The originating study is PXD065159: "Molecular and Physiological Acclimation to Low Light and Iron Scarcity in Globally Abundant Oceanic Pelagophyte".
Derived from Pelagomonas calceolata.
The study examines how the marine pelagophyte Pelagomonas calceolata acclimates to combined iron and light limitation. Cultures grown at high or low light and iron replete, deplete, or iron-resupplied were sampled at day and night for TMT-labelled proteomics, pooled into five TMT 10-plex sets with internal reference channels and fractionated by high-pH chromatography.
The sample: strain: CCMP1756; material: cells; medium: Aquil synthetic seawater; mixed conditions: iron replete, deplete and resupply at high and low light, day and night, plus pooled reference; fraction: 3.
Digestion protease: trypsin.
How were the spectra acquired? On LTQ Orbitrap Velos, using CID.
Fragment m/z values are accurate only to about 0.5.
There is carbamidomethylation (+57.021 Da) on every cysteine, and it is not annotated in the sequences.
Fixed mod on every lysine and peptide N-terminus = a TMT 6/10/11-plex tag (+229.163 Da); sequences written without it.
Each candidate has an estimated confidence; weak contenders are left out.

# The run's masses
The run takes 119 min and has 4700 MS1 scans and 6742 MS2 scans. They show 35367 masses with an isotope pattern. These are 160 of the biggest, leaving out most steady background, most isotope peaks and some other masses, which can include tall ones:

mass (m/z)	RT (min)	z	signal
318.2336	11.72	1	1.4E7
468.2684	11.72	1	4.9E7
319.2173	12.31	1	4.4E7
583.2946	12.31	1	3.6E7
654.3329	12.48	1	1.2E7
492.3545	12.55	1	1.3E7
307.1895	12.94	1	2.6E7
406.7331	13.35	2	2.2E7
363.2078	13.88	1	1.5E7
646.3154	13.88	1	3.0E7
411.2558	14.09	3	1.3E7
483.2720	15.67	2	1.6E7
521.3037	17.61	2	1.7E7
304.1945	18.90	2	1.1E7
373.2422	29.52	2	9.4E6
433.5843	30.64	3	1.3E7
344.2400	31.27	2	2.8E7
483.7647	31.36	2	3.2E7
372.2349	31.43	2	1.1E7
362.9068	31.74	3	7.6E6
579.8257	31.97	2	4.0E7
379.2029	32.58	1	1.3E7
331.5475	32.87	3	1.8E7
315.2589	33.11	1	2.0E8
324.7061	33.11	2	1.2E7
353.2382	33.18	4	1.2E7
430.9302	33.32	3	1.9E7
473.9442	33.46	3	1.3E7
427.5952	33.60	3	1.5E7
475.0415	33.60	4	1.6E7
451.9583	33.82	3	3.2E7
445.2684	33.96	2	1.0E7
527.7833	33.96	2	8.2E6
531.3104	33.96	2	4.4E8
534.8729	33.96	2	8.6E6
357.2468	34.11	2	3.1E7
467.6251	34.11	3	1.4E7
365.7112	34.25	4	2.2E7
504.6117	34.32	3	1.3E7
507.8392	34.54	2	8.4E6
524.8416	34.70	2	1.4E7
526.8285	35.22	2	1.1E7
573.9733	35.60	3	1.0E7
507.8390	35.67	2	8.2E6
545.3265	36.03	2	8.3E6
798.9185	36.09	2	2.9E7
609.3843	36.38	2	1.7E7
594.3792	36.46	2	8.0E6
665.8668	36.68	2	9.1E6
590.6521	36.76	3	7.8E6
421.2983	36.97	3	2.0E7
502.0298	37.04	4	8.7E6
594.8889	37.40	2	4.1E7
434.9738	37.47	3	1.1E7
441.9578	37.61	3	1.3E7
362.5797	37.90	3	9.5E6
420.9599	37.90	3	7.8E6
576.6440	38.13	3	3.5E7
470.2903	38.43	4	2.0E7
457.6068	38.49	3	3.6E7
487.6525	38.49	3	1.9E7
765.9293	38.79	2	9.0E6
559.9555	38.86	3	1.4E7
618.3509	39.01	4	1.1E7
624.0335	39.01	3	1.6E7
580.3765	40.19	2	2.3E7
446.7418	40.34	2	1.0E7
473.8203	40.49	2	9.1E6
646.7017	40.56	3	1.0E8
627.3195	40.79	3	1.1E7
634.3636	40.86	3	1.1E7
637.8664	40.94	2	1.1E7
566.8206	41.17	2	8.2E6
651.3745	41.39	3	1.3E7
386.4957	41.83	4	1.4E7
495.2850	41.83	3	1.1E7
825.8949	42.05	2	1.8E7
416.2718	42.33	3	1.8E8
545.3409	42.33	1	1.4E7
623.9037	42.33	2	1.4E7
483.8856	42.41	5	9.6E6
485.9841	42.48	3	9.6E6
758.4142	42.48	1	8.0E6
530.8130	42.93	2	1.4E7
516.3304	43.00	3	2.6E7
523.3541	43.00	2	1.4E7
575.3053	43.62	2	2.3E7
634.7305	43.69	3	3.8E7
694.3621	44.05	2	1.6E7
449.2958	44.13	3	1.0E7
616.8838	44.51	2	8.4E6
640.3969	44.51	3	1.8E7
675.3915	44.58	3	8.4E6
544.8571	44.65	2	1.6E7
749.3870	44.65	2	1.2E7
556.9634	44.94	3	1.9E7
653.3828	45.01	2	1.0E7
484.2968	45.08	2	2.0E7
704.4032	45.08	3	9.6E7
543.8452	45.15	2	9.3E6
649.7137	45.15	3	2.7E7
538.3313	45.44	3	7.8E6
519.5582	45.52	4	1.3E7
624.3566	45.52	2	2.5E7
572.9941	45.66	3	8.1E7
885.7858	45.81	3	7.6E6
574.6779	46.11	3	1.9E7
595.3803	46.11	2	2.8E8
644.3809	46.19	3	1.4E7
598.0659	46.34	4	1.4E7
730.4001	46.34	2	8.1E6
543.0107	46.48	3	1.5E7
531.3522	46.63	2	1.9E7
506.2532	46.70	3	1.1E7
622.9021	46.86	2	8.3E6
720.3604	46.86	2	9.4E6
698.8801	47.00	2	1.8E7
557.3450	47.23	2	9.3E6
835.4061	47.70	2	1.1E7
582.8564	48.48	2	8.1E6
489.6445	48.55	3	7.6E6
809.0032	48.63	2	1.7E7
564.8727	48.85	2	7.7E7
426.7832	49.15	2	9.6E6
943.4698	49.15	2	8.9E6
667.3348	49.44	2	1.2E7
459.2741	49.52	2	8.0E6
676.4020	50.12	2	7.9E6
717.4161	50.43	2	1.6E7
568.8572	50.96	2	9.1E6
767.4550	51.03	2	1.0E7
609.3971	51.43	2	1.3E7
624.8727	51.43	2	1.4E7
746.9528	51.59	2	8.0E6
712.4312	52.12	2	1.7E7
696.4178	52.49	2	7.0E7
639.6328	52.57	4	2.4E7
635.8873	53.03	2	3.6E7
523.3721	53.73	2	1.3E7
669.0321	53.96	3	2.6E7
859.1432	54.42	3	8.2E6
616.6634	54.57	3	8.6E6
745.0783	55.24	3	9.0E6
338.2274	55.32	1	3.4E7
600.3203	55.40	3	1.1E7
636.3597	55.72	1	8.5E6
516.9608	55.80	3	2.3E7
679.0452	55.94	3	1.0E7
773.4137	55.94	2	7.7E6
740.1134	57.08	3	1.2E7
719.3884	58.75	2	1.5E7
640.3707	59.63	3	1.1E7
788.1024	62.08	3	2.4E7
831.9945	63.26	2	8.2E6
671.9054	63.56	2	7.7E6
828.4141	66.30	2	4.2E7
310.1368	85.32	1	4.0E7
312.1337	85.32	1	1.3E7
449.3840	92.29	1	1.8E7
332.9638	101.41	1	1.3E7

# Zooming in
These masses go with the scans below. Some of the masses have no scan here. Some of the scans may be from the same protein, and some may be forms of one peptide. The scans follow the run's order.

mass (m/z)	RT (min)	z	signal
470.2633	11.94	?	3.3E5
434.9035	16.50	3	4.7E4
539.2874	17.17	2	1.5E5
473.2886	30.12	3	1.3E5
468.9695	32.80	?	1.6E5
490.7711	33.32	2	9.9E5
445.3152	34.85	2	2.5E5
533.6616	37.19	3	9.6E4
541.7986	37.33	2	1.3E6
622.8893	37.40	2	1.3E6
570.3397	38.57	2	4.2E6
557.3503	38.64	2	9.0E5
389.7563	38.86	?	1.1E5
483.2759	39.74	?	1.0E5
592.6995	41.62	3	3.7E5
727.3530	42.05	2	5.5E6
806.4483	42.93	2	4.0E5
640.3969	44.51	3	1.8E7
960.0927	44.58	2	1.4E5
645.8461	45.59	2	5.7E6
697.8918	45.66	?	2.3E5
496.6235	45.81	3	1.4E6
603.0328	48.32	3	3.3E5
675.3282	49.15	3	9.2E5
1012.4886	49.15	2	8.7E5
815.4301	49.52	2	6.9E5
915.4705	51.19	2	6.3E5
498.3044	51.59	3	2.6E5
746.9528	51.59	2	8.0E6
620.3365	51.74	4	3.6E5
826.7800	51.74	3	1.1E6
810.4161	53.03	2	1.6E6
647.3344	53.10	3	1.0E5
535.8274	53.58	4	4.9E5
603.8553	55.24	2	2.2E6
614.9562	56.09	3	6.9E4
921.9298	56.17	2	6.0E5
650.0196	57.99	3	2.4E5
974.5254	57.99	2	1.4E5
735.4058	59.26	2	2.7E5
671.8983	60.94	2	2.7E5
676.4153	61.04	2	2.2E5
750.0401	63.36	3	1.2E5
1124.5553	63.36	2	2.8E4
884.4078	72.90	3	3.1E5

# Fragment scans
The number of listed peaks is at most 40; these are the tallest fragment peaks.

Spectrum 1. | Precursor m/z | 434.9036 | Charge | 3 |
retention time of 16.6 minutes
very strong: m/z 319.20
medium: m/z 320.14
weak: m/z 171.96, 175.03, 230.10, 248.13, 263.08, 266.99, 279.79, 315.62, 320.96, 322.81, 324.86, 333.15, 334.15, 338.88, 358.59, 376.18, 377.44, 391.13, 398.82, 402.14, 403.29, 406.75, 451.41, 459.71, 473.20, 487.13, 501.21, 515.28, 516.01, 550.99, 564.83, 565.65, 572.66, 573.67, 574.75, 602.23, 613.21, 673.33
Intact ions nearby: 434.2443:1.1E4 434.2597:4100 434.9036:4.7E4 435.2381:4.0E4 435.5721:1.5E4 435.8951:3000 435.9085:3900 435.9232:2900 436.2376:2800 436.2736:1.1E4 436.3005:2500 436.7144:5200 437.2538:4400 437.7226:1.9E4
Interpretation: ERDAEAQVR
Estimated confidence: 65%
Alternatives: AEAEAEAARR [20%]
More than one peptide fits the precursor and some of the fragments.
From: EF-hand domain-containing protein (PECAL_4P06770, A0A8J2SN10), if the peptide is right
Assigned peaks for the first candidate: 515.28 (b_2); 473.20 (y_4); 402.14 (y_3); 175.03 (y_1); 564.83 (b_8++); 403.29 (y_3 13C)

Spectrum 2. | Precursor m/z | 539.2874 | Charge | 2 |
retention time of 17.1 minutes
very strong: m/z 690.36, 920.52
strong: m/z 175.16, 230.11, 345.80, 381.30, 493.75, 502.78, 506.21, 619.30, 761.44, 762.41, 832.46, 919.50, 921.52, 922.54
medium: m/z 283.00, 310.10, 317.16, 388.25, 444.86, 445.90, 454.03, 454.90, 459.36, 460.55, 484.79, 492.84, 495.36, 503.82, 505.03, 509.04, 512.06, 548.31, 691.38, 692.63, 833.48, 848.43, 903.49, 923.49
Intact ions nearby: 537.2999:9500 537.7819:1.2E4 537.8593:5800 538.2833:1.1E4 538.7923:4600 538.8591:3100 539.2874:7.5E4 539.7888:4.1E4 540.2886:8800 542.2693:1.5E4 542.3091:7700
Interpretation: SACAAAAAR
Estimated confidence: 99%
From: Uncharacterized protein (PCAL00307_LOCUS14500, A0A7S3ZZQ3)
Assigned peaks: 690.36 (y_7); 761.44 (y_8); 345.80 (y_7++); 832.46 (b_7); 230.11 (y_5++); 175.16 (y_1); 619.30 (b_4); 381.30 (y_8++); 762.41 (y_8 13C); 691.38 (y_7 13C); 388.25 (b_2 or y_4); 903.49 (b_8); 833.48 (b_7 13C); 317.16 (y_3 or b_1); 459.36 (y_5); 548.31 (b_3)

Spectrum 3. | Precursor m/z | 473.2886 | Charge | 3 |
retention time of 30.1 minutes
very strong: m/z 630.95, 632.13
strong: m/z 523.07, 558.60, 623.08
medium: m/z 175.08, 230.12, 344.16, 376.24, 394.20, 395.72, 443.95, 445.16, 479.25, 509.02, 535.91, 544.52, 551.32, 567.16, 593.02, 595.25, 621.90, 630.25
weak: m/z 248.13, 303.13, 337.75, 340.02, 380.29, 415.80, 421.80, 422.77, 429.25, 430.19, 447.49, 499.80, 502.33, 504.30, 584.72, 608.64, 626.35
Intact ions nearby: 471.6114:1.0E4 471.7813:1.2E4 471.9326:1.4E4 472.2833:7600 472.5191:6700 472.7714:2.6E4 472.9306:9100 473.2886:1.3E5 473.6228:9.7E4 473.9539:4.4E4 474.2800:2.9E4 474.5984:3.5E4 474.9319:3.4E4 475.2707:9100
Interpretation: SKLEQAQR
Estimated confidence: 99%
From: Uncharacterized protein (PECAL_1P11700, A0A8J2S6M6)
Assigned peaks: 523.07 (b_5++); 558.60 (b_6++); 394.20 (b_3++); 175.08 (y_1); 551.32 (y_7++); 303.13 (y_2); 337.75 (b_2++); 502.33 (y_4)

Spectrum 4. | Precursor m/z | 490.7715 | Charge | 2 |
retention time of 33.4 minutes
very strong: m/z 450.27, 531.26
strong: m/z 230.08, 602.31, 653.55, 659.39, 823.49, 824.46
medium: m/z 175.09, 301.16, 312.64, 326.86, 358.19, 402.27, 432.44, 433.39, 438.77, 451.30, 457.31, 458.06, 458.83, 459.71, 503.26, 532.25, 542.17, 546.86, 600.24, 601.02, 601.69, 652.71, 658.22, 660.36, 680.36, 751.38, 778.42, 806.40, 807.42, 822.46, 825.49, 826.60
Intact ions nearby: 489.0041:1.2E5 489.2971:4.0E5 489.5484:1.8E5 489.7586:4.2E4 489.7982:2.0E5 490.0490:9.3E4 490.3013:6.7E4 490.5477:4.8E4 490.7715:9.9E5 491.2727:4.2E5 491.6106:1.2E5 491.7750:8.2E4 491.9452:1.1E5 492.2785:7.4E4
Interpretation: ATEAGFR
Estimated confidence: 99%
From: Uncharacterized protein (PECAL_2P06750, A0A8J2S8K7)
Assigned peaks: 450.27 (y_4); 531.26 (b_3); 659.39 (b_5); 602.31 (b_4); 451.30 (y_4 13C); 806.40 (b_6); 680.36 (y_6); 503.26 (a_3); 175.09 (y_1); 778.42 (a_6); 301.16 (b_1); 532.25 (b_3 13C); 660.36 (b_5 13C); 807.42 (b_6 13C); 402.27 (b_2)

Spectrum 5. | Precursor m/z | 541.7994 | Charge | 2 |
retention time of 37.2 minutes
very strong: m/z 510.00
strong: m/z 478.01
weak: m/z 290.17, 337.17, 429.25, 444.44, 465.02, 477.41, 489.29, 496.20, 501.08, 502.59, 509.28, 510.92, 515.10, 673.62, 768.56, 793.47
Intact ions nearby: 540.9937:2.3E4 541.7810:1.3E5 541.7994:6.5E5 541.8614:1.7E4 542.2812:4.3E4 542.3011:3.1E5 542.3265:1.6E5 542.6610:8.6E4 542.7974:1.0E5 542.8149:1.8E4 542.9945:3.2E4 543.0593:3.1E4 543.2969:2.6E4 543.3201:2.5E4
Interpretation: TLIM[Oxidation]M[Oxidation]GR
Estimated confidence: 60%
From: Tr-type G domain-containing protein (PECAL_5P09360, A0A8J2X5M9), if the peptide is right
Assigned peaks: 509.28 (y_4-NH3)

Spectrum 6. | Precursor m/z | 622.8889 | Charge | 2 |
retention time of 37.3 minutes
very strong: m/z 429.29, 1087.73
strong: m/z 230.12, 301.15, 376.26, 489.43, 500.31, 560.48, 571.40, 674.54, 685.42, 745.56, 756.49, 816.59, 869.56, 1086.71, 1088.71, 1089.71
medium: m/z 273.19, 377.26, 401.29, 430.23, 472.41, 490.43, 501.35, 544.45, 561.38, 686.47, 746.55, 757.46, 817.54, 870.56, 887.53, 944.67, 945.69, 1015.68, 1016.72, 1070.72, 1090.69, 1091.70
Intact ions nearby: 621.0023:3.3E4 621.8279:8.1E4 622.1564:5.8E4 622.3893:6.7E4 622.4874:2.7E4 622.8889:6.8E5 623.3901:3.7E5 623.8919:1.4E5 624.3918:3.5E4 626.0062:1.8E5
Interpretation: AQAANALK
Estimated confidence: 99%
From: plant cystathionine gamma-synthase (PCAL00307_LOCUS2964, A0A7S4E341)
Assigned peaks: 429.29 (b_2); 745.56 (y_5); 376.26 (y_1); 756.49 (b_6); 489.43 (y_2); 500.31 (b_3); 816.59 (y_6); 674.54 (y_4); 869.56 (b_7); 301.15 (b_1); 571.40 (b_4); 685.42 (b_5); 560.48 (y_3); 472.41 (a_3 or y_2-NH3); 944.67 (y_7); 817.54 (y_6 13C); 273.19 (a_1); 757.46 (b_6 13C); 746.55 (y_5 13C); 870.56 (b_7 13C); 561.38 (y_3 13C); 377.26 (y_1 13C); 686.47 (b_5 13C); 401.29 (a_2); 490.43 (y_2 13C); 945.69 (y_7 13C); 501.35 (b_3 13C); 430.23 (b_2 13C)

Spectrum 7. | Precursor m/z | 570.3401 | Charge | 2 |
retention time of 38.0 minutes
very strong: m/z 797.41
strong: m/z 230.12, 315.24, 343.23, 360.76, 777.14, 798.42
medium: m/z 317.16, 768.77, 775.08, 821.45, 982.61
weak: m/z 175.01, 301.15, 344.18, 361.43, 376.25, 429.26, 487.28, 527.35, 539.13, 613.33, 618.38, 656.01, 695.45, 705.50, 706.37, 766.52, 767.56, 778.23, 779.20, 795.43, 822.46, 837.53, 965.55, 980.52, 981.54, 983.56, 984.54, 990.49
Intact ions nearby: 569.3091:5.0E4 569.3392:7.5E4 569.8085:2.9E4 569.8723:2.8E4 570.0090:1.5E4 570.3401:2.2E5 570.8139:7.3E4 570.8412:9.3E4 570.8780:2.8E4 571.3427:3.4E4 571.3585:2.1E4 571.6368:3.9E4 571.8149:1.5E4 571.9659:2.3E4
Interpretation: LPSPAAAQR
Estimated confidence: 80%
From: Tr-type G domain-containing protein (PECAL_5P09360, A0A8J2X5M9), if the peptide is right
Assigned peaks: 797.41 (y_8); 343.23 (b_1); 798.42 (y_8 13C); 315.24 (a_1); 175.01 (y_1); 695.45 (b_5); 766.52 (b_6); 613.33 (y_6); 837.53 (b_7); 527.35 (b_3); 965.55 (b_8)

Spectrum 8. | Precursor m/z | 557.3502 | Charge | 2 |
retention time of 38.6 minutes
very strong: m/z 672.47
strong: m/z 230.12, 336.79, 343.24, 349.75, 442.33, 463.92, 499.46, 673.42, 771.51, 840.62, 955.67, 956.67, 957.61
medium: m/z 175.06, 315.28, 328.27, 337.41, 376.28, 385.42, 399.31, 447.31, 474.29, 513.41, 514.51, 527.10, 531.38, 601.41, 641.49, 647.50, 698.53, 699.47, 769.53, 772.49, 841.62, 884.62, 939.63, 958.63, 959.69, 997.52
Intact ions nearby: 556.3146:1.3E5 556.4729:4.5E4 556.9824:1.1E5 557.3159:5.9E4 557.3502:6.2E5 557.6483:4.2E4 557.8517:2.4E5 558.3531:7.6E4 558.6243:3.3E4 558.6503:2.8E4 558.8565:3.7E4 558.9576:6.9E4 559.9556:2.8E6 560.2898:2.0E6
Interpretation: LVAQGAAVR
Estimated confidence: 99%
From: NAD(P)-binding domain-containing protein (PECAL_4P25540, A0A8J2SR25)
Assigned peaks: 672.47 (y_7); 771.51 (y_8); 336.79 (y_7++); 343.24 (b_1); 840.62 (b_7); 442.33 (b_2); 673.42 (y_7 13C); 698.53 (b_5); 315.28 (a_1); 772.49 (y_8 13C); 513.41 (b_3); 641.49 (b_4); 939.63 (b_8); 399.31 (y_4-NH3); 769.53 (b_6); 841.62 (b_7 13C); 699.47 (b_5 13C); 328.27 (y_3-NH3); 175.06 (y_1); 601.41 (y_6)

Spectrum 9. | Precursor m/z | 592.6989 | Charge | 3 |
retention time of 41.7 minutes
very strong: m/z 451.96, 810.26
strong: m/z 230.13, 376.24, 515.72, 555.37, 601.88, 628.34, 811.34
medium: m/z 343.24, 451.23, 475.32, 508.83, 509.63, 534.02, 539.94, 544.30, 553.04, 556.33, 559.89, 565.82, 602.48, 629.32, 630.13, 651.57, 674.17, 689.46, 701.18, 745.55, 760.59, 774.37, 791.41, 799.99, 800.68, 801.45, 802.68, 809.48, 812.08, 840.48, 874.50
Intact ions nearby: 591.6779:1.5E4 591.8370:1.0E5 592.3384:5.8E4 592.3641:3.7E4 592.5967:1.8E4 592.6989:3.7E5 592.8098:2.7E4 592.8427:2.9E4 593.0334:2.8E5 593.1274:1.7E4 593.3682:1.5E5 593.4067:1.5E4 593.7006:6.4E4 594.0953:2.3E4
Interpretation: SLKDNADVVK
Estimated confidence: 99%
From: Serine--tRNA ligase (PECAL_3P20950, A0A8J2SSA0)
Assigned peaks: 451.96 (b_4++); 601.88 (b_7++); 376.24 (y_1); 874.50 (y_6); 475.32 (y_2); 701.18 (b_9++); 508.83 (b_5++); 651.57 (b_8++); 544.30 (b_6++); 689.46 (y_4); 760.59 (y_5); 674.17 (y_8++)

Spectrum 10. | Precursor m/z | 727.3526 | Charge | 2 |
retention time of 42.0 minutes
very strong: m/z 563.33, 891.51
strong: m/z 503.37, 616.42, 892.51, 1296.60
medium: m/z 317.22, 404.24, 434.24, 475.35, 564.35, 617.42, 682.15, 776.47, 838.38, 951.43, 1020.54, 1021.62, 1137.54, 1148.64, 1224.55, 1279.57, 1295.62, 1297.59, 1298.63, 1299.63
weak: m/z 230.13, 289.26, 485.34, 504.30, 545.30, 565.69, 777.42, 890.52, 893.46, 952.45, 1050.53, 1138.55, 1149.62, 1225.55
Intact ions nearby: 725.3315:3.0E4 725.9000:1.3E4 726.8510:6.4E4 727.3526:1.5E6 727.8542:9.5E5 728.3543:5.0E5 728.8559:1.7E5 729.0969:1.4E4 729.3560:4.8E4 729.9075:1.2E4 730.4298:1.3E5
Interpretation: SSVLCDEQMR
Estimated confidence: 99%
From: Tr-type G domain-containing protein (PECAL_5P09360, A0A8J2X5M9)
Assigned peaks: 563.33 (y_4); 891.51 (b_6); 892.51 (b_6 13C); 616.42 (b_4); 503.37 (b_3); 564.35 (y_4 13C); 434.24 (y_3); 1020.54 (b_7); 951.43 (y_7); 404.24 (b_2); 776.47 (b_5); 1148.64 (b_8); 475.35 (a_3); 838.38 (y_6); 1137.54 (y_9); 317.22 (b_1); 1021.62 (b_7 13C); 1279.57 (b_9); 617.42 (b_4 13C); 1138.55 (y_9 13C); 952.45 (y_7 13C); 545.30 (y_4-H2O); 1149.62 (b_8 13C); 504.30 (b_3 13C); 1050.53 (y_8); 777.42 (b_5 13C); 485.34 (b_3-H2O)

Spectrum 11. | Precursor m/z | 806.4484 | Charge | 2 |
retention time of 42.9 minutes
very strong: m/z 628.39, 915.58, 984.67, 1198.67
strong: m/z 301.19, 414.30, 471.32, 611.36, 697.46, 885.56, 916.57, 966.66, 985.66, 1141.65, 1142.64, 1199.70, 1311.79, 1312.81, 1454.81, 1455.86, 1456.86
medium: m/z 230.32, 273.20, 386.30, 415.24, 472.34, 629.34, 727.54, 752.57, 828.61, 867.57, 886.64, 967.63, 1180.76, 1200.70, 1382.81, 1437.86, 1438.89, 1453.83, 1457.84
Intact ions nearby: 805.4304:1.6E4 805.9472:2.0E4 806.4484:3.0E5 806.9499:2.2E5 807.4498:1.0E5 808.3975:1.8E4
Interpretation: ALGPESTVPVQER
Estimated confidence: 99%
From: Suppressor of forked domain-containing protein (PECAL_2P13040, A0A8J2WW79)
Assigned peaks: 1198.67 (y_11); 628.39 (y_5); 984.67 (b_8); 915.58 (y_8); 471.32 (b_3); 1199.70 (y_11 13C); 414.30 (b_2); 301.19 (b_1); 1141.65 (y_10); 697.46 (b_5); 1311.79 (y_12); 885.56 (b_7); 1312.81 (y_12 13C); 985.66 (b_8 13C); 1142.64 (y_10 13C); 916.57 (y_8 13C); 611.36 (y_5-NH3); 727.54 (y_6); 386.30 (a_2); 1437.86 (b_12); 273.20 (a_1); 867.57 (b_7-H2O); 886.64 (b_7 13C); 629.34 (y_5 13C); 1438.89 (b_12 13C); 472.34 (b_3 13C); 1180.76 (b_10); 828.61 (y_7)

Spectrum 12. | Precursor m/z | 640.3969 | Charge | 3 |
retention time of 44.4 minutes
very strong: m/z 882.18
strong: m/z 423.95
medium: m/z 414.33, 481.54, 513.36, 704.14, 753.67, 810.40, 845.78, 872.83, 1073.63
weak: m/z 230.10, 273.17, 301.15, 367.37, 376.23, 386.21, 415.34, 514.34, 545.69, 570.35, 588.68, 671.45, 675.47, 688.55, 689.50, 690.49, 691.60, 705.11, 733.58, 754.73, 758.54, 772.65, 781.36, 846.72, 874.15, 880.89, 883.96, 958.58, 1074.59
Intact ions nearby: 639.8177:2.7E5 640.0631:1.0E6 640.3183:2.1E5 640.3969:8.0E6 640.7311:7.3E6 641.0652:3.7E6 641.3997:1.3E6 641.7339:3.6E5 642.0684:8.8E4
Interpretation: AIVGTSAEDIKK
Estimated confidence: 99%
From: Large ribosomal subunit protein eL24-related N-terminal domain-containing protein (PECAL_4P14900, A0A8J2SVR1)
Assigned peaks: 423.95 (y_3++); 753.67 (y_10++); 704.14 (y_9++); 810.40 (y_11++); 414.33 (b_2); 481.54 (y_4++); 1073.63 (b_9); 513.36 (b_3); 301.15 (b_1); 376.23 (y_1); 1074.59 (b_9 13C); 772.65 (b_11++); 733.58 (y_2); 675.47 (y_8++); 273.17 (a_1); 514.34 (b_3 13C); 570.35 (b_4); 958.58 (b_8); 671.45 (b_5); 758.54 (b_6)

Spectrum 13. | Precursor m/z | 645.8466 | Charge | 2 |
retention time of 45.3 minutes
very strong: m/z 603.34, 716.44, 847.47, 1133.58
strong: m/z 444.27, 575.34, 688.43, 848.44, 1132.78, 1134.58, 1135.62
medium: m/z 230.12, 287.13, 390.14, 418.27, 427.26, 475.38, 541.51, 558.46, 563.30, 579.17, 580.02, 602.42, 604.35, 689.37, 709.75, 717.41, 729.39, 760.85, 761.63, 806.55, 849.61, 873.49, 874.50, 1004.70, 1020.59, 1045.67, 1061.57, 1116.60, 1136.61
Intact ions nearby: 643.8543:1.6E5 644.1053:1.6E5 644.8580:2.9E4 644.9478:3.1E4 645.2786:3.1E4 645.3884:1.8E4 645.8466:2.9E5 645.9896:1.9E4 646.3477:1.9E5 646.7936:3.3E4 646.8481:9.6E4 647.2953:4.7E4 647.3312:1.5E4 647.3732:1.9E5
Interpretation: GMGQIMPTAR
Estimated confidence: 99%
From: Tr-type G domain-containing protein (PECAL_5P09360, A0A8J2X5M9)
Assigned peaks: 847.47 (b_6); 716.44 (b_5); 603.34 (b_4); 848.44 (b_6 13C); 575.34 (y_5); 444.27 (y_4); 688.43 (y_6); 717.41 (b_5 13C); 427.26 (y_4-NH3); 873.49 (y_8); 287.13 (b_1); 1116.60 (b_9); 604.35 (b_4 13C); 390.14 (a_2); 418.27 (b_2); 874.50 (y_8 13C); 689.37 (y_6 13C); 475.38 (b_3); 1045.67 (b_8)

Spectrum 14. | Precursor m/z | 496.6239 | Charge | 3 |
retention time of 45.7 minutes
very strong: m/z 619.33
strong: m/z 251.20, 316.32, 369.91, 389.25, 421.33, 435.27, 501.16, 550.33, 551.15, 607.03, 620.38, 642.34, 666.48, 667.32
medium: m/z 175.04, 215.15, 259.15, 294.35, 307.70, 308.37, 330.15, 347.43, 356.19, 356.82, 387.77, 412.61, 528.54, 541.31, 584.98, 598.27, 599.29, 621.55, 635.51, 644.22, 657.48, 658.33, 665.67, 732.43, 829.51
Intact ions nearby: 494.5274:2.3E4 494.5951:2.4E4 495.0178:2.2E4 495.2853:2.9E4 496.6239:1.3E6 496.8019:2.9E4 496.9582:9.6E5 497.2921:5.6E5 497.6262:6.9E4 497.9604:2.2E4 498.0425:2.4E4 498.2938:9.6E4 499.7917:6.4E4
Interpretation: RDGTPLMVITR
Estimated confidence: 99%
From: Large ribosomal subunit protein eL24-related N-terminal domain-containing protein (PECAL_4P14900, A0A8J2SVR1)
Assigned peaks: 619.33 (y_5); 550.33 (b_8++); 389.25 (y_3); 435.27 (b_6++); 620.38 (y_5 13C); 501.16 (b_7++ or b_2); 607.03 (b_9++); 642.34 (b_4-NH3); 251.20 (b_2++); 829.51 (y_7); 732.43 (y_6); 541.31 (b_3-NH3 or b_8-H2O++); 175.04 (y_1); 657.48 (b_10++); 330.15 (b_4++); 259.15 (y_2-NH3)

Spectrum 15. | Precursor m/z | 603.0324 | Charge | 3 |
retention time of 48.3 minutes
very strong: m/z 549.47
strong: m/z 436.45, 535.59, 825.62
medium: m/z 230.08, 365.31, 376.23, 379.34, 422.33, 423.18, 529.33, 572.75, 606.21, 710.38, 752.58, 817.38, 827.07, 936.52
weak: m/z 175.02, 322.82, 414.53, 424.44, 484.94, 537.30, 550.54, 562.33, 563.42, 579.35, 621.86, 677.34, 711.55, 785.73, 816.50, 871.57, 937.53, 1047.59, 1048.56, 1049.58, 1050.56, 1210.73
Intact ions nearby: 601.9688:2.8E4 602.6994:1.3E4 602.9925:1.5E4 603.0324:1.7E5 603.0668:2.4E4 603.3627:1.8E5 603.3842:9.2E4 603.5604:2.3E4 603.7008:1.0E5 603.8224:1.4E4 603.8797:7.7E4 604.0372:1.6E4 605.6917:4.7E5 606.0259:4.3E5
Interpretation: KGLNPEIPPLDR
Estimated confidence: 95%
From: Tr-type G domain-containing protein (PECAL_5P09360, A0A8J2X5M9)
Assigned peaks: 549.47 (b_6++); 436.45 (b_4++); 817.38 (b_11++); 606.21 (b_7++); 710.38 (y_6); 936.52 (y_8); 379.34 (b_3++); 579.35 (y_5-H2O); 871.57 (b_4); 484.94 (b_5++); 937.53 (y_8 13C); 322.82 (b_2++); 711.55 (y_6 13C); 1210.73 (b_7); 175.02 (y_1)

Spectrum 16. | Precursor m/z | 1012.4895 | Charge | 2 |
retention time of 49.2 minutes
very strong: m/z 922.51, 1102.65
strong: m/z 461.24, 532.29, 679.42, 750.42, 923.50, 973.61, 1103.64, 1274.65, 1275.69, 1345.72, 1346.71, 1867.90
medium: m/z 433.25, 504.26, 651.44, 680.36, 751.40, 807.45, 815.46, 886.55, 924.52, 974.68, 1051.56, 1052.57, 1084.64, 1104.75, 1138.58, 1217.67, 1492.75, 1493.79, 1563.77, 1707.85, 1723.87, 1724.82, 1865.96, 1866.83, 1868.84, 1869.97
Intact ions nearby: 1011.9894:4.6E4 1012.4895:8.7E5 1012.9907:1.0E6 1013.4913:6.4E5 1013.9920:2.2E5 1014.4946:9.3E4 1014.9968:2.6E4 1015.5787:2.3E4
Interpretation: ACAFAGDESAGGAALEAAR
Estimated confidence: 99%
From: ABC transporter domain-containing protein (PECAL_3P20680, A0A8J2SKK2)
Assigned peaks: 922.51 (b_7); 1102.65 (y_12); 679.42 (b_4); 1103.64 (y_12 13C); 750.42 (b_5); 973.61 (y_11); 1345.72 (y_15); 1274.65 (y_14); 923.50 (b_7 13C); 1275.69 (y_14 13C); 532.29 (b_3); 461.24 (b_2); 1346.71 (y_15 13C); 1051.56 (b_8); 651.44 (a_4); 680.36 (b_4 13C); 1493.79 (y_16 13C); 815.46 (y_9); 1084.64 (y_12-H2O); 974.68 (y_11 13C); 1217.67 (y_13); 886.55 (y_10); 1492.75 (y_16); 1723.87 (y_18); 504.26 (a_3); 751.40 (b_5 13C); 1724.82 (y_18 13C); 1563.77 (y_17); 1052.57 (b_8 13C); 1707.85 (b_16); 433.25 (a_2); 1138.58 (b_9); 807.45 (b_6)

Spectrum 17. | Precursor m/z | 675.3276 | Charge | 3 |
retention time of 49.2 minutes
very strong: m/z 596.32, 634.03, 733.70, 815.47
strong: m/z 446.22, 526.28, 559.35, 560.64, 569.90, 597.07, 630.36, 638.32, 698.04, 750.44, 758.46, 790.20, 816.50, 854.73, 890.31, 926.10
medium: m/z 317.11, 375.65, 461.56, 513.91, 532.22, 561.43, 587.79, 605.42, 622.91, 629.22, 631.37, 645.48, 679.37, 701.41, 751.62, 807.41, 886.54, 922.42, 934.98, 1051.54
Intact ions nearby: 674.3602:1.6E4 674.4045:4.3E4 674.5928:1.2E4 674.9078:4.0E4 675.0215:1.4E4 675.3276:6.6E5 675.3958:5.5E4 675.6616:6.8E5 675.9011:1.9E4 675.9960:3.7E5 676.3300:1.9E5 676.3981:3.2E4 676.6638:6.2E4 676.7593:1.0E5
The same neutral mass as scan 16, at another charge and at about the same time. Recurring here: that scan's b_3, b_4, b_5, b_6, b_7, b_8, y_9 and y_10.
Interpretation: ACAFAGDESAGGAALEAAR
Estimated confidence: 99%
From: ABC transporter domain-containing protein (PECAL_3P20680, A0A8J2SKK2)
Assigned peaks: 733.70 (b_14++); 596.32 (b_10-H2O++); 815.47 (y_9); 634.03 (b_11++); 790.20 (b_15++); 630.36 (y_6); 698.04 (b_13++); 446.22 (y_4); 890.31 (b_17++); 758.46 (y_8); 559.35 (y_5); 854.73 (b_16++); 816.50 (y_9 13C); 750.44 (b_5); 569.90 (b_9++); 679.37 (b_4); 1051.54 (b_8); 701.41 (y_7); 751.62 (b_5 13C); 532.22 (b_3); 317.11 (y_3); 807.41 (b_6); 886.54 (y_10); 631.37 (y_6 13C); 605.42 (b_10++); 922.42 (b_7)

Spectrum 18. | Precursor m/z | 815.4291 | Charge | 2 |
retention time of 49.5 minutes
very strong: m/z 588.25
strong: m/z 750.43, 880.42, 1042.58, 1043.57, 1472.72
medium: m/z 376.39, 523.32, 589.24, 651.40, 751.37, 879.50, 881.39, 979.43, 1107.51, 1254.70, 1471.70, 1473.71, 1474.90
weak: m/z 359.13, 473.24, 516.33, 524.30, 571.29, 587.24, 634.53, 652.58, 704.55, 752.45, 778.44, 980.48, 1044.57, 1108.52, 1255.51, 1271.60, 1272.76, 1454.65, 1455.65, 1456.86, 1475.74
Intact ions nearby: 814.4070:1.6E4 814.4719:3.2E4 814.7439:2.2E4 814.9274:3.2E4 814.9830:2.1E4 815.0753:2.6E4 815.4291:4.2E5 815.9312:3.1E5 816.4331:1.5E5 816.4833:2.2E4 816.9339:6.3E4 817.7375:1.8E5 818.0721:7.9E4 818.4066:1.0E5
Interpretation: ENDYEVQFK
Estimated confidence: 99%
From: ABC transporter domain-containing protein (PECAL_3P20680, A0A8J2SKK2)
Assigned peaks: 588.25 (b_3); 1042.58 (y_6); 880.42 (b_5); 750.43 (y_4); 1043.57 (y_6 13C); 523.32 (y_2); 651.40 (y_3); 589.24 (b_3 13C); 751.37 (b_4); 376.39 (y_1); 979.43 (b_6); 1107.51 (b_7); 881.39 (b_5 13C); 879.50 (y_5); 1254.70 (b_8 or y_8-NH3); 359.13 (b_1); 473.24 (b_2); 1271.60 (y_8); 752.45 (b_4 13C); 652.58 (y_3 13C); 980.48 (b_6 13C); 1108.52 (b_7 13C); 524.30 (y_2 13C); 571.29 (b_3-NH3)

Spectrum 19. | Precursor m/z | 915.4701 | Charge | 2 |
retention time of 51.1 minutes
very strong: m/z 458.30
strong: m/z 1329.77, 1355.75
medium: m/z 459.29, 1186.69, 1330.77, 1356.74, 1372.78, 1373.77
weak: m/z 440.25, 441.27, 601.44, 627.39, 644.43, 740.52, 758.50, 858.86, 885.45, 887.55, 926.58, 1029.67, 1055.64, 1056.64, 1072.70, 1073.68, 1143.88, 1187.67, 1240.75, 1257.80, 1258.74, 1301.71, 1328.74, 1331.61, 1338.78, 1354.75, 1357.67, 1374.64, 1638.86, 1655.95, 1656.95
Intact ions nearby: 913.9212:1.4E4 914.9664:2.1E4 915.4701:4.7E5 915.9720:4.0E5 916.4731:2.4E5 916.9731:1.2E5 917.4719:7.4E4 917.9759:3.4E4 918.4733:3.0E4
Interpretation: unassigned

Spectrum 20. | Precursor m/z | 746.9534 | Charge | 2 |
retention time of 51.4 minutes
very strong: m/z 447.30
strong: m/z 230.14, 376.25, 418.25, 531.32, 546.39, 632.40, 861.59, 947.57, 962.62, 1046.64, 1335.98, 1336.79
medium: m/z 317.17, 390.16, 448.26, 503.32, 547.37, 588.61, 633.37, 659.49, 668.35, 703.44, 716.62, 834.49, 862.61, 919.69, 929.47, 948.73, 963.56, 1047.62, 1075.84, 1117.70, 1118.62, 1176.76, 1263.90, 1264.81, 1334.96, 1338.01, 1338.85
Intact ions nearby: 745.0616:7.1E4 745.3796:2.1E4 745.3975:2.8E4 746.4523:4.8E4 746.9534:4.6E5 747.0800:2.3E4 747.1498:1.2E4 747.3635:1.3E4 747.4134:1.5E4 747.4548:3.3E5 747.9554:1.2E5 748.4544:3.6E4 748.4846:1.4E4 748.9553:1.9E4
Interpretation: STLTDSLVAK
Estimated confidence: 99%
From: Tr-type G domain-containing protein (PECAL_5P09360, A0A8J2X5M9)
Assigned peaks: 447.30 (y_2); 376.25 (y_1); 546.39 (y_3); 962.62 (y_7); 531.32 (b_3); 1046.64 (b_8); 418.25 (b_2); 947.57 (b_7); 632.40 (b_4); 861.59 (y_6); 317.17 (b_1); 659.49 (y_4); 1047.62 (b_8 13C); 1117.70 (b_9); 834.49 (b_6); 448.26 (y_2 13C); 963.56 (y_7 13C); 1075.84 (y_8); 1176.76 (y_9); 929.47 (b_7-H2O); 503.32 (a_3); 948.73 (b_7 13C); 862.61 (y_6 13C); 633.37 (b_4 13C); 1118.62 (b_9 13C); 390.16 (a_2); 547.37 (y_3 13C)

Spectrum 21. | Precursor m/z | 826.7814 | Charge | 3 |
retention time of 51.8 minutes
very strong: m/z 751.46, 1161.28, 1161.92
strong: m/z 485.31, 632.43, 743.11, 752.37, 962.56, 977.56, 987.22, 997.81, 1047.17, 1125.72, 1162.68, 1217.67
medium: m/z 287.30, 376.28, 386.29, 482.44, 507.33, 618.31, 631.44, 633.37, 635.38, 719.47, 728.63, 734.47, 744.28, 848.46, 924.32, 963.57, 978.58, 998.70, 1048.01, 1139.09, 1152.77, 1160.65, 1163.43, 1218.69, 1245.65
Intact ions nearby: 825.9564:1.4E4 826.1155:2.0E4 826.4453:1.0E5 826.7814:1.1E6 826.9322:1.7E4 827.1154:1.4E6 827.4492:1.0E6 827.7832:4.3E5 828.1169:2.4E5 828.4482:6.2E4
Interpretation: GVVFSEEQRPGTPMVQMK
Estimated confidence: 99%
From: Tr-type G domain-containing protein (PECAL_5P09360, A0A8J2X5M9)
Assigned peaks: 751.46 (y_11++); 977.56 (b_7); 997.81 (y_15++); 962.56 (y_6); 632.43 (b_4); 1217.67 (y_9); 1047.17 (y_16++); 485.31 (b_3); 386.29 (b_2); 848.46 (b_6); 631.44 (b_9++); 978.58 (b_7 13C); 963.57 (y_6 13C); 1218.69 (y_9 13C); 635.38 (y_3); 719.47 (b_5); 376.28 (y_1); 924.32 (y_14++); 507.33 (y_2); 633.37 (b_4 13C); 734.47 (y_4); 618.31 (y_3-NH3); 287.30 (b_1)

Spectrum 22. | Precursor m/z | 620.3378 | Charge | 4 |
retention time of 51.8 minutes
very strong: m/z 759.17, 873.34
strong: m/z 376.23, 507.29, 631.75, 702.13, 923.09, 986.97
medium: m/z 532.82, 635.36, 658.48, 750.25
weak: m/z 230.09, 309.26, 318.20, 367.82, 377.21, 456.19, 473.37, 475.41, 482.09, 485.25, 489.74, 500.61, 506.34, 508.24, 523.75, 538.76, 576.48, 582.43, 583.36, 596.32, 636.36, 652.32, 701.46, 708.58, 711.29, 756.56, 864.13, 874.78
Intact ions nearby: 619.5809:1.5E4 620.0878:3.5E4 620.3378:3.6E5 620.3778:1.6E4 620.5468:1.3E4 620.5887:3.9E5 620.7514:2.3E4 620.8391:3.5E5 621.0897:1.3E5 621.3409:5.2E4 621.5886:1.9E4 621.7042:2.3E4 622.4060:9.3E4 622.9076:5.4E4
The same neutral mass as scan 21, at another charge and at about the same time. Recurring here: scan 21's b_3, b_9++, y_1, y_2 and y_3.
Interpretation: GVVFSEEQRPGTPMVQMK
Estimated confidence: 90%
From: Tr-type G domain-containing protein (PECAL_5P09360, A0A8J2X5M9)
Assigned peaks: 873.34 (b_14++); 759.17 (b_12++); 507.29 (y_2); 376.23 (y_1); 631.75 (b_9++); 986.97 (b_16++); 635.36 (y_3); 750.25 (b_12-H2O++ or b_12-NH3++); 508.24 (y_2 13C); 482.09 (y_6++); 377.21 (y_1 13C); 636.36 (y_3 13C); 318.20 (y_3++); 701.46 (b_5-H2O); 367.82 (y_4++); 708.58 (b_11++); 485.25 (b_3)

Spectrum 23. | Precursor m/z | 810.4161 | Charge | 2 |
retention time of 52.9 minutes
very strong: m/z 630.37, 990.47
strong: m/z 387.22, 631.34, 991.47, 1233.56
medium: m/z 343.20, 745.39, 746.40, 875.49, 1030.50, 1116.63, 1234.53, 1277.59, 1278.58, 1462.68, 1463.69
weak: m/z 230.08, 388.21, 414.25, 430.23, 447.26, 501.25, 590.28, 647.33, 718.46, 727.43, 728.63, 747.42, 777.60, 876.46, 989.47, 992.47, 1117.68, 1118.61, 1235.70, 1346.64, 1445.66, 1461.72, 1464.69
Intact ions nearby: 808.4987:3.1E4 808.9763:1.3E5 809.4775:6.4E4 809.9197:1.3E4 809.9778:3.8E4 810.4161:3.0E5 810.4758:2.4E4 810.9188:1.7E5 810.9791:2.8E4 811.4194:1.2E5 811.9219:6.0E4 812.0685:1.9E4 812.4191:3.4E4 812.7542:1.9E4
Interpretation: LSCGVEDAGDLVR
Estimated confidence: 99%
From: plant cystathionine gamma-synthase (PCAL00307_LOCUS2964, A0A7S4E341)
Assigned peaks: 630.37 (y_6); 990.47 (b_7); 1233.56 (b_10); 991.47 (b_7 13C); 387.22 (y_3); 631.34 (y_6 13C); 1277.59 (y_12); 746.40 (b_5); 875.49 (b_6); 1234.53 (b_10 13C); 745.39 (y_7); 1278.58 (y_12 13C); 343.20 (b_1); 1030.50 (y_10); 647.33 (b_4); 430.23 (b_2); 876.46 (b_6 13C); 388.21 (y_3 13C); 747.42 (b_5 13C); 1346.64 (b_11); 727.43 (y_7-H2O); 718.46 (a_5); 1445.66 (b_12); 590.28 (b_3)

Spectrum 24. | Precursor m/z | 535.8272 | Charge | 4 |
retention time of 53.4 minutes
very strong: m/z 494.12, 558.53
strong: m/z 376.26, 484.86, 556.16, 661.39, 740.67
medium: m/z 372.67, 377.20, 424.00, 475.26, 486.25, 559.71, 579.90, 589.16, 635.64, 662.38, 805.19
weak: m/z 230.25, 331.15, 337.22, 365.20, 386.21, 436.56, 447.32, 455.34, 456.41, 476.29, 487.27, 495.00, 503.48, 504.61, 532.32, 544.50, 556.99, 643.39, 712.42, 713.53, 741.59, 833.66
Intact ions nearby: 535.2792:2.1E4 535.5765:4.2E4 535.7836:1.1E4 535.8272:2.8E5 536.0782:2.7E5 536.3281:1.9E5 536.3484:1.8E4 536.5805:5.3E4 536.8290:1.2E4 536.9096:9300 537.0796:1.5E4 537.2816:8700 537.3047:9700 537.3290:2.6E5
Interpretation: FHFPKPGPIEGVK
Estimated confidence: 99%
From: ABC transporter domain-containing protein (PECAL_3P20680, A0A8J2SKK2)
Assigned peaks: 558.53 (b_5++); 494.12 (y_10+++ or b_9+++); 376.26 (y_1); 661.39 (y_4 or b_3); 556.16 (b_11+++); 740.67 (y_10++ or b_9++); 589.16 (b_12+++ or y_12+++); 635.64 (b_7++); 424.00 (b_7+++); 475.26 (y_2); 486.25 (a_2); 805.19 (b_10++ or y_11-H2O++); 833.66 (b_11++); 436.56 (y_6++); 532.32 (y_3); 476.29 (y_2 13C)

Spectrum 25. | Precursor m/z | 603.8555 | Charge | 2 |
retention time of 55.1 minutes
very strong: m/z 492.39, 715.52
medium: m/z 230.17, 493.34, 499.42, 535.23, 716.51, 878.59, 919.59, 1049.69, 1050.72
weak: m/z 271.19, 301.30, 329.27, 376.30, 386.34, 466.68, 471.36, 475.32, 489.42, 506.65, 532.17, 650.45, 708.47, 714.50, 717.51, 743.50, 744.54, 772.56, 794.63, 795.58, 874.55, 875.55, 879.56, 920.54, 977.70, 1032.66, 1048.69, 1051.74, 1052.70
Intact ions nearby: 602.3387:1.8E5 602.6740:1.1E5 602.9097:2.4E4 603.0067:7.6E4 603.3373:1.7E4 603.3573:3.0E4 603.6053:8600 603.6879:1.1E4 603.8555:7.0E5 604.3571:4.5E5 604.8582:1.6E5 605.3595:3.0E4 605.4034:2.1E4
Interpretation: VGITDGFIR
Estimated confidence: 99%
From: plant cystathionine gamma-synthase (PCAL00307_LOCUS2964, A0A7S4E341)
Assigned peaks: 492.39 (y_4); 715.52 (b_5); 716.51 (b_5 13C); 493.34 (y_4 13C); 878.59 (y_8); 919.59 (b_7); 499.42 (b_3); 772.56 (b_6); 879.56 (y_8 13C); 329.27 (b_1); 386.34 (b_2); 1032.66 (b_8); 301.30 (a_1); 920.54 (b_7 13C); 708.47 (y_6); 471.36 (a_3); 475.32 (y_4-NH3); 271.19 (y_2-NH3)

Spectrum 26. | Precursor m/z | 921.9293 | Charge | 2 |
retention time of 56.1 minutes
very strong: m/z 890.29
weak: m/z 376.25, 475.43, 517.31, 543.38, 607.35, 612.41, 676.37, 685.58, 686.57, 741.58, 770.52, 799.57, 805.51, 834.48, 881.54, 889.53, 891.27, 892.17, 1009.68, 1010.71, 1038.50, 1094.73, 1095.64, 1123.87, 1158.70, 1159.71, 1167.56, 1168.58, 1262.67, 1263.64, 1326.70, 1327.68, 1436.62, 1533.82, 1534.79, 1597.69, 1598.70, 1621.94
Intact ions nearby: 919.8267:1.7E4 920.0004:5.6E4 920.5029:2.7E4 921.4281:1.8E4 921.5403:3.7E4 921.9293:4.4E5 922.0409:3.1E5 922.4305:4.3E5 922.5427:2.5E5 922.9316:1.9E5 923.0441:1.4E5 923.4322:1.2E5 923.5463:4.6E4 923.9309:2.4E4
Interpretation: LM[Oxidation]ADEYGWDVGDAR
Estimated confidence: 90%
From: Tr-type G domain-containing protein (PECAL_5P09360, A0A8J2X5M9)
Assigned peaks: 517.31 (y_5); 1326.70 (b_9); 1597.69 (b_12); 1167.56 (y_10); 1598.70 (b_12 13C); 676.37 (b_4); 1327.68 (b_9 13C); 1168.58 (y_10 13C); 543.38 (b_3-H2O)

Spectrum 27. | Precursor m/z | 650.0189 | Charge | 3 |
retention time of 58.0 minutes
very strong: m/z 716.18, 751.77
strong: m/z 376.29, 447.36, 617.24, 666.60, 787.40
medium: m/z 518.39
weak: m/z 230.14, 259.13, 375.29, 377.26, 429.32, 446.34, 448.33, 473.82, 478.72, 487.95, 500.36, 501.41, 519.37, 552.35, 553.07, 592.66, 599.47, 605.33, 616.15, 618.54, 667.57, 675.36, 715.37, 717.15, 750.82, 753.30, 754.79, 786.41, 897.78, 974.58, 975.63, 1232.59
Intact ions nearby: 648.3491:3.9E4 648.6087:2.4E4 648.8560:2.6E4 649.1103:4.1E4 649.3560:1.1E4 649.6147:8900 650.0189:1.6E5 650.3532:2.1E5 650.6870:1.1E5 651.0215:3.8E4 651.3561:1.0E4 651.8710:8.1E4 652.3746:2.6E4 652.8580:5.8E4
Interpretation: QDPAM[Oxidation]SVEEVVAAK
Estimated confidence: 90%
From: Uncharacterized protein (PECAL_1P07800, A0A8J2WRJ2)
Assigned peaks: 751.77 (b_12++); 716.18 (b_11++); 666.60 (b_10++); 447.36 (y_2); 617.24 (b_9++ or y_4); 376.29 (y_1); 518.39 (y_3); 448.33 (y_2 13C); 519.37 (y_3 13C); 377.26 (y_1 13C); 429.32 (y_2-H2O); 500.36 (y_3-H2O); 599.47 (y_4-H2O); 1232.59 (b_9)

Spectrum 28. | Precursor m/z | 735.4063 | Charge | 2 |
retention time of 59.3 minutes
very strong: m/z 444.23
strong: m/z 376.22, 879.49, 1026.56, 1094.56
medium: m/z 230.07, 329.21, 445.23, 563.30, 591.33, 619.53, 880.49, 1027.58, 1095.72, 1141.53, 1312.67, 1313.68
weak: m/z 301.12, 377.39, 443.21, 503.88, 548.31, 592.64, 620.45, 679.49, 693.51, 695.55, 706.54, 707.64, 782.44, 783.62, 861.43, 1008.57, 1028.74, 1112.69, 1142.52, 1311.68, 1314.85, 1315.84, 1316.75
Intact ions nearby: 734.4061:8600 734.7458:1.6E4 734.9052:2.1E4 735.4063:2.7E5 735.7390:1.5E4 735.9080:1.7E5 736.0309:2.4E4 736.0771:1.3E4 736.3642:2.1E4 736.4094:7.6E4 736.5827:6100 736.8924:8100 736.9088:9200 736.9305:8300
Interpretation: VDFPSFGDK
Estimated confidence: 99%
From: Enkurin domain-containing protein (PECAL_5P12000, A0A8J2X2W4)
Assigned peaks: 444.23 (b_2); 376.22 (y_1); 1026.56 (y_7); 879.49 (y_6); 1094.56 (b_8); 591.33 (b_3); 1027.58 (y_7 13C); 880.49 (y_6 13C); 1095.72 (b_8 13C); 445.23 (b_2 13C); 1141.53 (y_8); 563.30 (a_3); 329.21 (b_1); 1142.52 (y_8 13C); 301.12 (a_1); 695.55 (y_4); 548.31 (y_3); 782.44 (y_5); 377.39 (y_1 13C); 1008.57 (y_7-H2O); 861.43 (y_6-H2O); 783.62 (y_5 13C)

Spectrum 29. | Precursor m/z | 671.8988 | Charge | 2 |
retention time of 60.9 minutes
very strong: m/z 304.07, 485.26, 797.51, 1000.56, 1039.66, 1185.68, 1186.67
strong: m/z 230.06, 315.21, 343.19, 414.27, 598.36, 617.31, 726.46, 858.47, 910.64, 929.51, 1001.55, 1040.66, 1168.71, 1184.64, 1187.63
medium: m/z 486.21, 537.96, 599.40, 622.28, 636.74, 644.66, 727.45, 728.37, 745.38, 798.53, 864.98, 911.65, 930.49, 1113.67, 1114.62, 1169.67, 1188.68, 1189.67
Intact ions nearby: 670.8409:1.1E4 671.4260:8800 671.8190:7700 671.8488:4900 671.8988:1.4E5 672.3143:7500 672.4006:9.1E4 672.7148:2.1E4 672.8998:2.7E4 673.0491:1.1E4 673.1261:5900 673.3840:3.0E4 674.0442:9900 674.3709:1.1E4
Interpretation: LAALQALEER
Estimated confidence: 99%
From: PH domain-containing protein (PECAL_2P24910, A0A8J2WX48)
Assigned peaks: 1000.56 (y_9); 1039.66 (b_8); 304.07 (y_2); 485.26 (b_3); 797.51 (b_6); 726.46 (b_5); 929.51 (y_8); 414.27 (b_2); 343.19 (b_1); 1001.55 (y_9 13C); 598.36 (b_4); 1040.66 (b_8 13C); 910.64 (b_7); 617.31 (y_5); 1168.71 (b_9); 858.47 (y_7); 315.21 (a_1); 745.38 (y_6); 930.49 (y_8 13C); 727.45 (b_5 13C); 798.53 (b_6 13C); 911.65 (b_7 13C); 1169.67 (b_9 13C); 486.21 (b_3 13C); 599.40 (b_4 13C)

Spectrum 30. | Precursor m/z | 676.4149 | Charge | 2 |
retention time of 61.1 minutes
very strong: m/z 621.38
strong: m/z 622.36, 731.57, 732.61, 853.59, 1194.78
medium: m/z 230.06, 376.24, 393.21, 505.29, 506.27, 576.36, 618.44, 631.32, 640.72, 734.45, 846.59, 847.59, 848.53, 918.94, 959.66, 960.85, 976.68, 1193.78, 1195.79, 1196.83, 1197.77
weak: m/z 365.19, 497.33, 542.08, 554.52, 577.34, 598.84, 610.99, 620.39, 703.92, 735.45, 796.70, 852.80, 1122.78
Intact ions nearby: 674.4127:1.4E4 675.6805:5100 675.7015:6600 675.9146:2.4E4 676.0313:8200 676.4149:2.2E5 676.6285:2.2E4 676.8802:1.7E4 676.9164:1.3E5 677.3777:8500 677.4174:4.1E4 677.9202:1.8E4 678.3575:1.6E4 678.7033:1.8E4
Interpretation: YLDLIEK
Estimated confidence: 99%
From: DNA replication complex GINS protein SLD5 (PECAL_1P02180, A0A8J2WPJ6)
Assigned peaks: 621.38 (b_3); 731.57 (y_4); 732.61 (y_4 13C); 622.36 (b_3 13C); 505.29 (y_2); 376.24 (y_1); 393.21 (b_1); 846.59 (y_5); 734.45 (b_4); 847.59 (b_5); 959.66 (y_6); 618.44 (y_3); 976.68 (b_6); 960.85 (y_6 13C); 848.53 (b_5 13C); 365.19 (a_1); 735.45 (b_4 13C)

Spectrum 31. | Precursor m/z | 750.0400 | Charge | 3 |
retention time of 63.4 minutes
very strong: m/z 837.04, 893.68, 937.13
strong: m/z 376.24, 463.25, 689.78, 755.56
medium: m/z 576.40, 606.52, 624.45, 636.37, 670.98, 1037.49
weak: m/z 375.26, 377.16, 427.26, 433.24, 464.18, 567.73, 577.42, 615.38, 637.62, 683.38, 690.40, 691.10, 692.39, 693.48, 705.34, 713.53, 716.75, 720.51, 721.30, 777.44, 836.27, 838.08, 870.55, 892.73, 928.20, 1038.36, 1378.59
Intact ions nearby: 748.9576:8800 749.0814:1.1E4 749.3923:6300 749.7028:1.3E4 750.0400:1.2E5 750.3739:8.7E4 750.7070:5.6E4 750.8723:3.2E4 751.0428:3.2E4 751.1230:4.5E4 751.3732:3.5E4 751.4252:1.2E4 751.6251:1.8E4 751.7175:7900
Interpretation: TCDTSDGAPLMMYISK
Estimated confidence: 90%
From: Tr-type G domain-containing protein (PECAL_5P09360, A0A8J2X5M9)
Assigned peaks: 937.13 (b_15++); 893.68 (b_14++); 837.04 (b_13++); 463.25 (y_2 or a_2); 376.24 (y_1); 689.78 (b_11++); 755.56 (b_12++); 1037.49 (b_8); 576.40 (y_3); 624.45 (b_10++); 606.52 (y_8++); 1038.36 (b_8 13C); 870.55 (y_5); 567.73 (b_9++); 1378.59 (b_11); 577.42 (y_3 13C); 615.38 (b_10-H2O++); 377.16 (y_1 13C)

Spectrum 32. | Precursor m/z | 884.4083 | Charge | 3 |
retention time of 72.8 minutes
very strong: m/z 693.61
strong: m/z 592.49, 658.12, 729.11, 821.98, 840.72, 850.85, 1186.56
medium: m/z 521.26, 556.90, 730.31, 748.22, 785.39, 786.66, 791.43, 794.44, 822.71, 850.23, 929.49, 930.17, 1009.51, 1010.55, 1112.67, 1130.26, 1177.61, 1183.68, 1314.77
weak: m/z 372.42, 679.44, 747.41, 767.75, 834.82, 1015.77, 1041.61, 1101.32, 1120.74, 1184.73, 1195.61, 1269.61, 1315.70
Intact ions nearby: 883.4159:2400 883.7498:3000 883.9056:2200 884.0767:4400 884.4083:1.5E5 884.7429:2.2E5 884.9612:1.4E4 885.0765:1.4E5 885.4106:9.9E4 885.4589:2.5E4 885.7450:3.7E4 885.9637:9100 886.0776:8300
Interpretation: AAPSADDALAAMAADAGASDGGGGGLFD
Estimated confidence: 90%
From: SseB protein N-terminal domain-containing protein (PECAL_2P20260, A0A8J2WHR8)
Assigned peaks: 693.61 (b_13++); 729.11 (b_14++); 592.49 (b_11++); 821.98 (b_16++); 658.12 (b_12++); 850.85 (b_17++); 556.90 (b_10++); 1009.51 (y_12); 929.49 (b_19++); 786.66 (b_15++); 1314.77 (b_12); 1183.68 (b_11); 794.44 (y_9); 1010.55 (y_12 13C); 1112.67 (b_10); 1041.61 (b_9); 1015.77 (b_21++); 679.44 (y_8); 1120.74 (b_25-H2O++); 1315.70 (b_12 13C); 1184.73 (b_11 13C); 372.42 (b_2); 1195.61 (y_14); 1101.32 (b_24++)

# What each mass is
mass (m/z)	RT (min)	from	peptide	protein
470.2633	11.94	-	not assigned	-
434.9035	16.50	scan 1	ERDAEAQVR (uncertain)	EF-hand domain-containing protein (A0A8J2SN10), if the peptide is right
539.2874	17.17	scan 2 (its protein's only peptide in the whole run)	SACAAAAAR	Uncharacterized protein (A0A7S3ZZQ3) (rests on one peptide)
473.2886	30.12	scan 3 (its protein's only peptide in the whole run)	SKLEQAQR	Uncharacterized protein (A0A8J2S6M6) (rests on one peptide)
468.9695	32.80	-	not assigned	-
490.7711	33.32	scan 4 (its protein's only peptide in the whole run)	ATEAGFR	Uncharacterized protein (A0A8J2S8K7) (rests on one peptide)
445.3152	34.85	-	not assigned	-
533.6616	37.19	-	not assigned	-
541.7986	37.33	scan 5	TLIM[Oxidation]M[Oxidation]GR (uncertain)	Tr-type G domain-containing protein (A0A8J2X5M9), if the peptide is right
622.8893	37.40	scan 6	AQAANALK	plant cystathionine gamma-synthase (A0A7S4E341)
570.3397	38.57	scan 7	LPSPAAAQR (uncertain)	Tr-type G domain-containing protein (A0A8J2X5M9), if the peptide is right
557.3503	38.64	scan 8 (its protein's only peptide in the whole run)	LVAQGAAVR	NAD(P)-binding domain-containing protein (A0A8J2SR25) (rests on one peptide)
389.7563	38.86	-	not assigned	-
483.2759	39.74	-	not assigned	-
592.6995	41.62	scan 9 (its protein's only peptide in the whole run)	SLKDNADVVK	Serine--tRNA ligase (A0A8J2SSA0) (rests on one peptide)
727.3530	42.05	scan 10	SSVLCDEQMR	Tr-type G domain-containing protein (A0A8J2X5M9)
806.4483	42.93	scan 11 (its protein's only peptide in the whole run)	ALGPESTVPVQER	Suppressor of forked domain-containing protein (A0A8J2WW79) (rests on one peptide)
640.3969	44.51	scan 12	AIVGTSAEDIKK	Large ribosomal subunit protein eL24-related N-terminal domain-containing protein (A0A8J2SVR1)
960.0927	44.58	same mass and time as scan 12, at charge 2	AIVGTSAEDIKK	Large ribosomal subunit protein eL24-related N-terminal domain-containing protein (A0A8J2SVR1)
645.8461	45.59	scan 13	GMGQIMPTAR	Tr-type G domain-containing protein (A0A8J2X5M9)
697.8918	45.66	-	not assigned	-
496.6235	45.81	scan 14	RDGTPLMVITR	Large ribosomal subunit protein eL24-related N-terminal domain-containing protein (A0A8J2SVR1)
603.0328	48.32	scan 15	KGLNPEIPPLDR	Tr-type G domain-containing protein (A0A8J2X5M9)
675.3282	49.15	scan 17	ACAFAGDESAGGAALEAAR	ABC transporter domain-containing protein (A0A8J2SKK2)
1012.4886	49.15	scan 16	ACAFAGDESAGGAALEAAR	ABC transporter domain-containing protein (A0A8J2SKK2)
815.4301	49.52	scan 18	ENDYEVQFK	ABC transporter domain-containing protein (A0A8J2SKK2)
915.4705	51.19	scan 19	not assigned	-
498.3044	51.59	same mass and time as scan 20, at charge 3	STLTDSLVAK	Tr-type G domain-containing protein (A0A8J2X5M9)
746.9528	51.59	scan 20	STLTDSLVAK	Tr-type G domain-containing protein (A0A8J2X5M9)
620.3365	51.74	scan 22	GVVFSEEQRPGTPMVQMK	Tr-type G domain-containing protein (A0A8J2X5M9)
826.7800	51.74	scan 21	GVVFSEEQRPGTPMVQMK	Tr-type G domain-containing protein (A0A8J2X5M9)
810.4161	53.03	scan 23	LSCGVEDAGDLVR	plant cystathionine gamma-synthase (A0A7S4E341)
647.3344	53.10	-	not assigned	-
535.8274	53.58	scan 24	FHFPKPGPIEGVK	ABC transporter domain-containing protein (A0A8J2SKK2)
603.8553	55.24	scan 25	VGITDGFIR	plant cystathionine gamma-synthase (A0A7S4E341)
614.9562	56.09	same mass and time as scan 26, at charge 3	LM[Oxidation]ADEYGWDVGDAR	Tr-type G domain-containing protein (A0A8J2X5M9)
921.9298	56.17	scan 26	LM[Oxidation]ADEYGWDVGDAR	Tr-type G domain-containing protein (A0A8J2X5M9)
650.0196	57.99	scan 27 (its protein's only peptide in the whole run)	QDPAM[Oxidation]SVEEVVAAK	Uncharacterized protein (A0A8J2WRJ2) (rests on one peptide)
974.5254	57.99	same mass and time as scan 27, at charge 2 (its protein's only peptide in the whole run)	QDPAM[Oxidation]SVEEVVAAK	Uncharacterized protein (A0A8J2WRJ2) (rests on one peptide)
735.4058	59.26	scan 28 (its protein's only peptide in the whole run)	VDFPSFGDK	Enkurin domain-containing protein (A0A8J2X2W4) (rests on one peptide)
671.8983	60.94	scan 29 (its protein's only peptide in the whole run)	LAALQALEER	PH domain-containing protein (A0A8J2WX48) (rests on one peptide)
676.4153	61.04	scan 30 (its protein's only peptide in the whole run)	YLDLIEK	DNA replication complex GINS protein SLD5 (A0A8J2WPJ6) (rests on one peptide)
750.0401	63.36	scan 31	TCDTSDGAPLMMYISK	Tr-type G domain-containing protein (A0A8J2X5M9)
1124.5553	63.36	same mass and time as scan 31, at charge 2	TCDTSDGAPLMMYISK	Tr-type G domain-containing protein (A0A8J2X5M9)
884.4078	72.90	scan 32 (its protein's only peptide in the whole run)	AAPSADDALAAMAADAGASDGGGGGLFD	SseB protein N-terminal domain-containing protein (A0A8J2WHR8) (rests on one peptide)

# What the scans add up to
- Scans 6, 23 and 25: 3 peptides of plant cystathionine gamma-synthase (PCAL00307_LOCUS2964, A0A7S4E341). These scans cover residues 320-327 and 422-443 of its 452 residues.
- Scans 10, 13, 15, 20, 21, 22, 26 and 31: 7 peptides of Tr-type G domain-containing protein (PECAL_5P09360, A0A8J2X5M9). These scans cover residues 33-42, 398-413, 647-660, 702-711, 730-739, 781-798 and 855-866 of its 871 residues. Scans 5 and 7 may belong here too.
- Scans 12 and 14: 2 peptides of Large ribosomal subunit protein eL24-related N-terminal domain-containing protein (PECAL_4P14900, A0A8J2SVR1). These scans cover residues 26-36 and 83-94 of its 155 residues.
- Scans 16, 17, 18 and 24: 3 peptides of ABC transporter domain-containing protein (PECAL_3P20680, A0A8J2SKK2). These scans cover residues 349-367, 608-620 and 782-790 of its 1019 residues.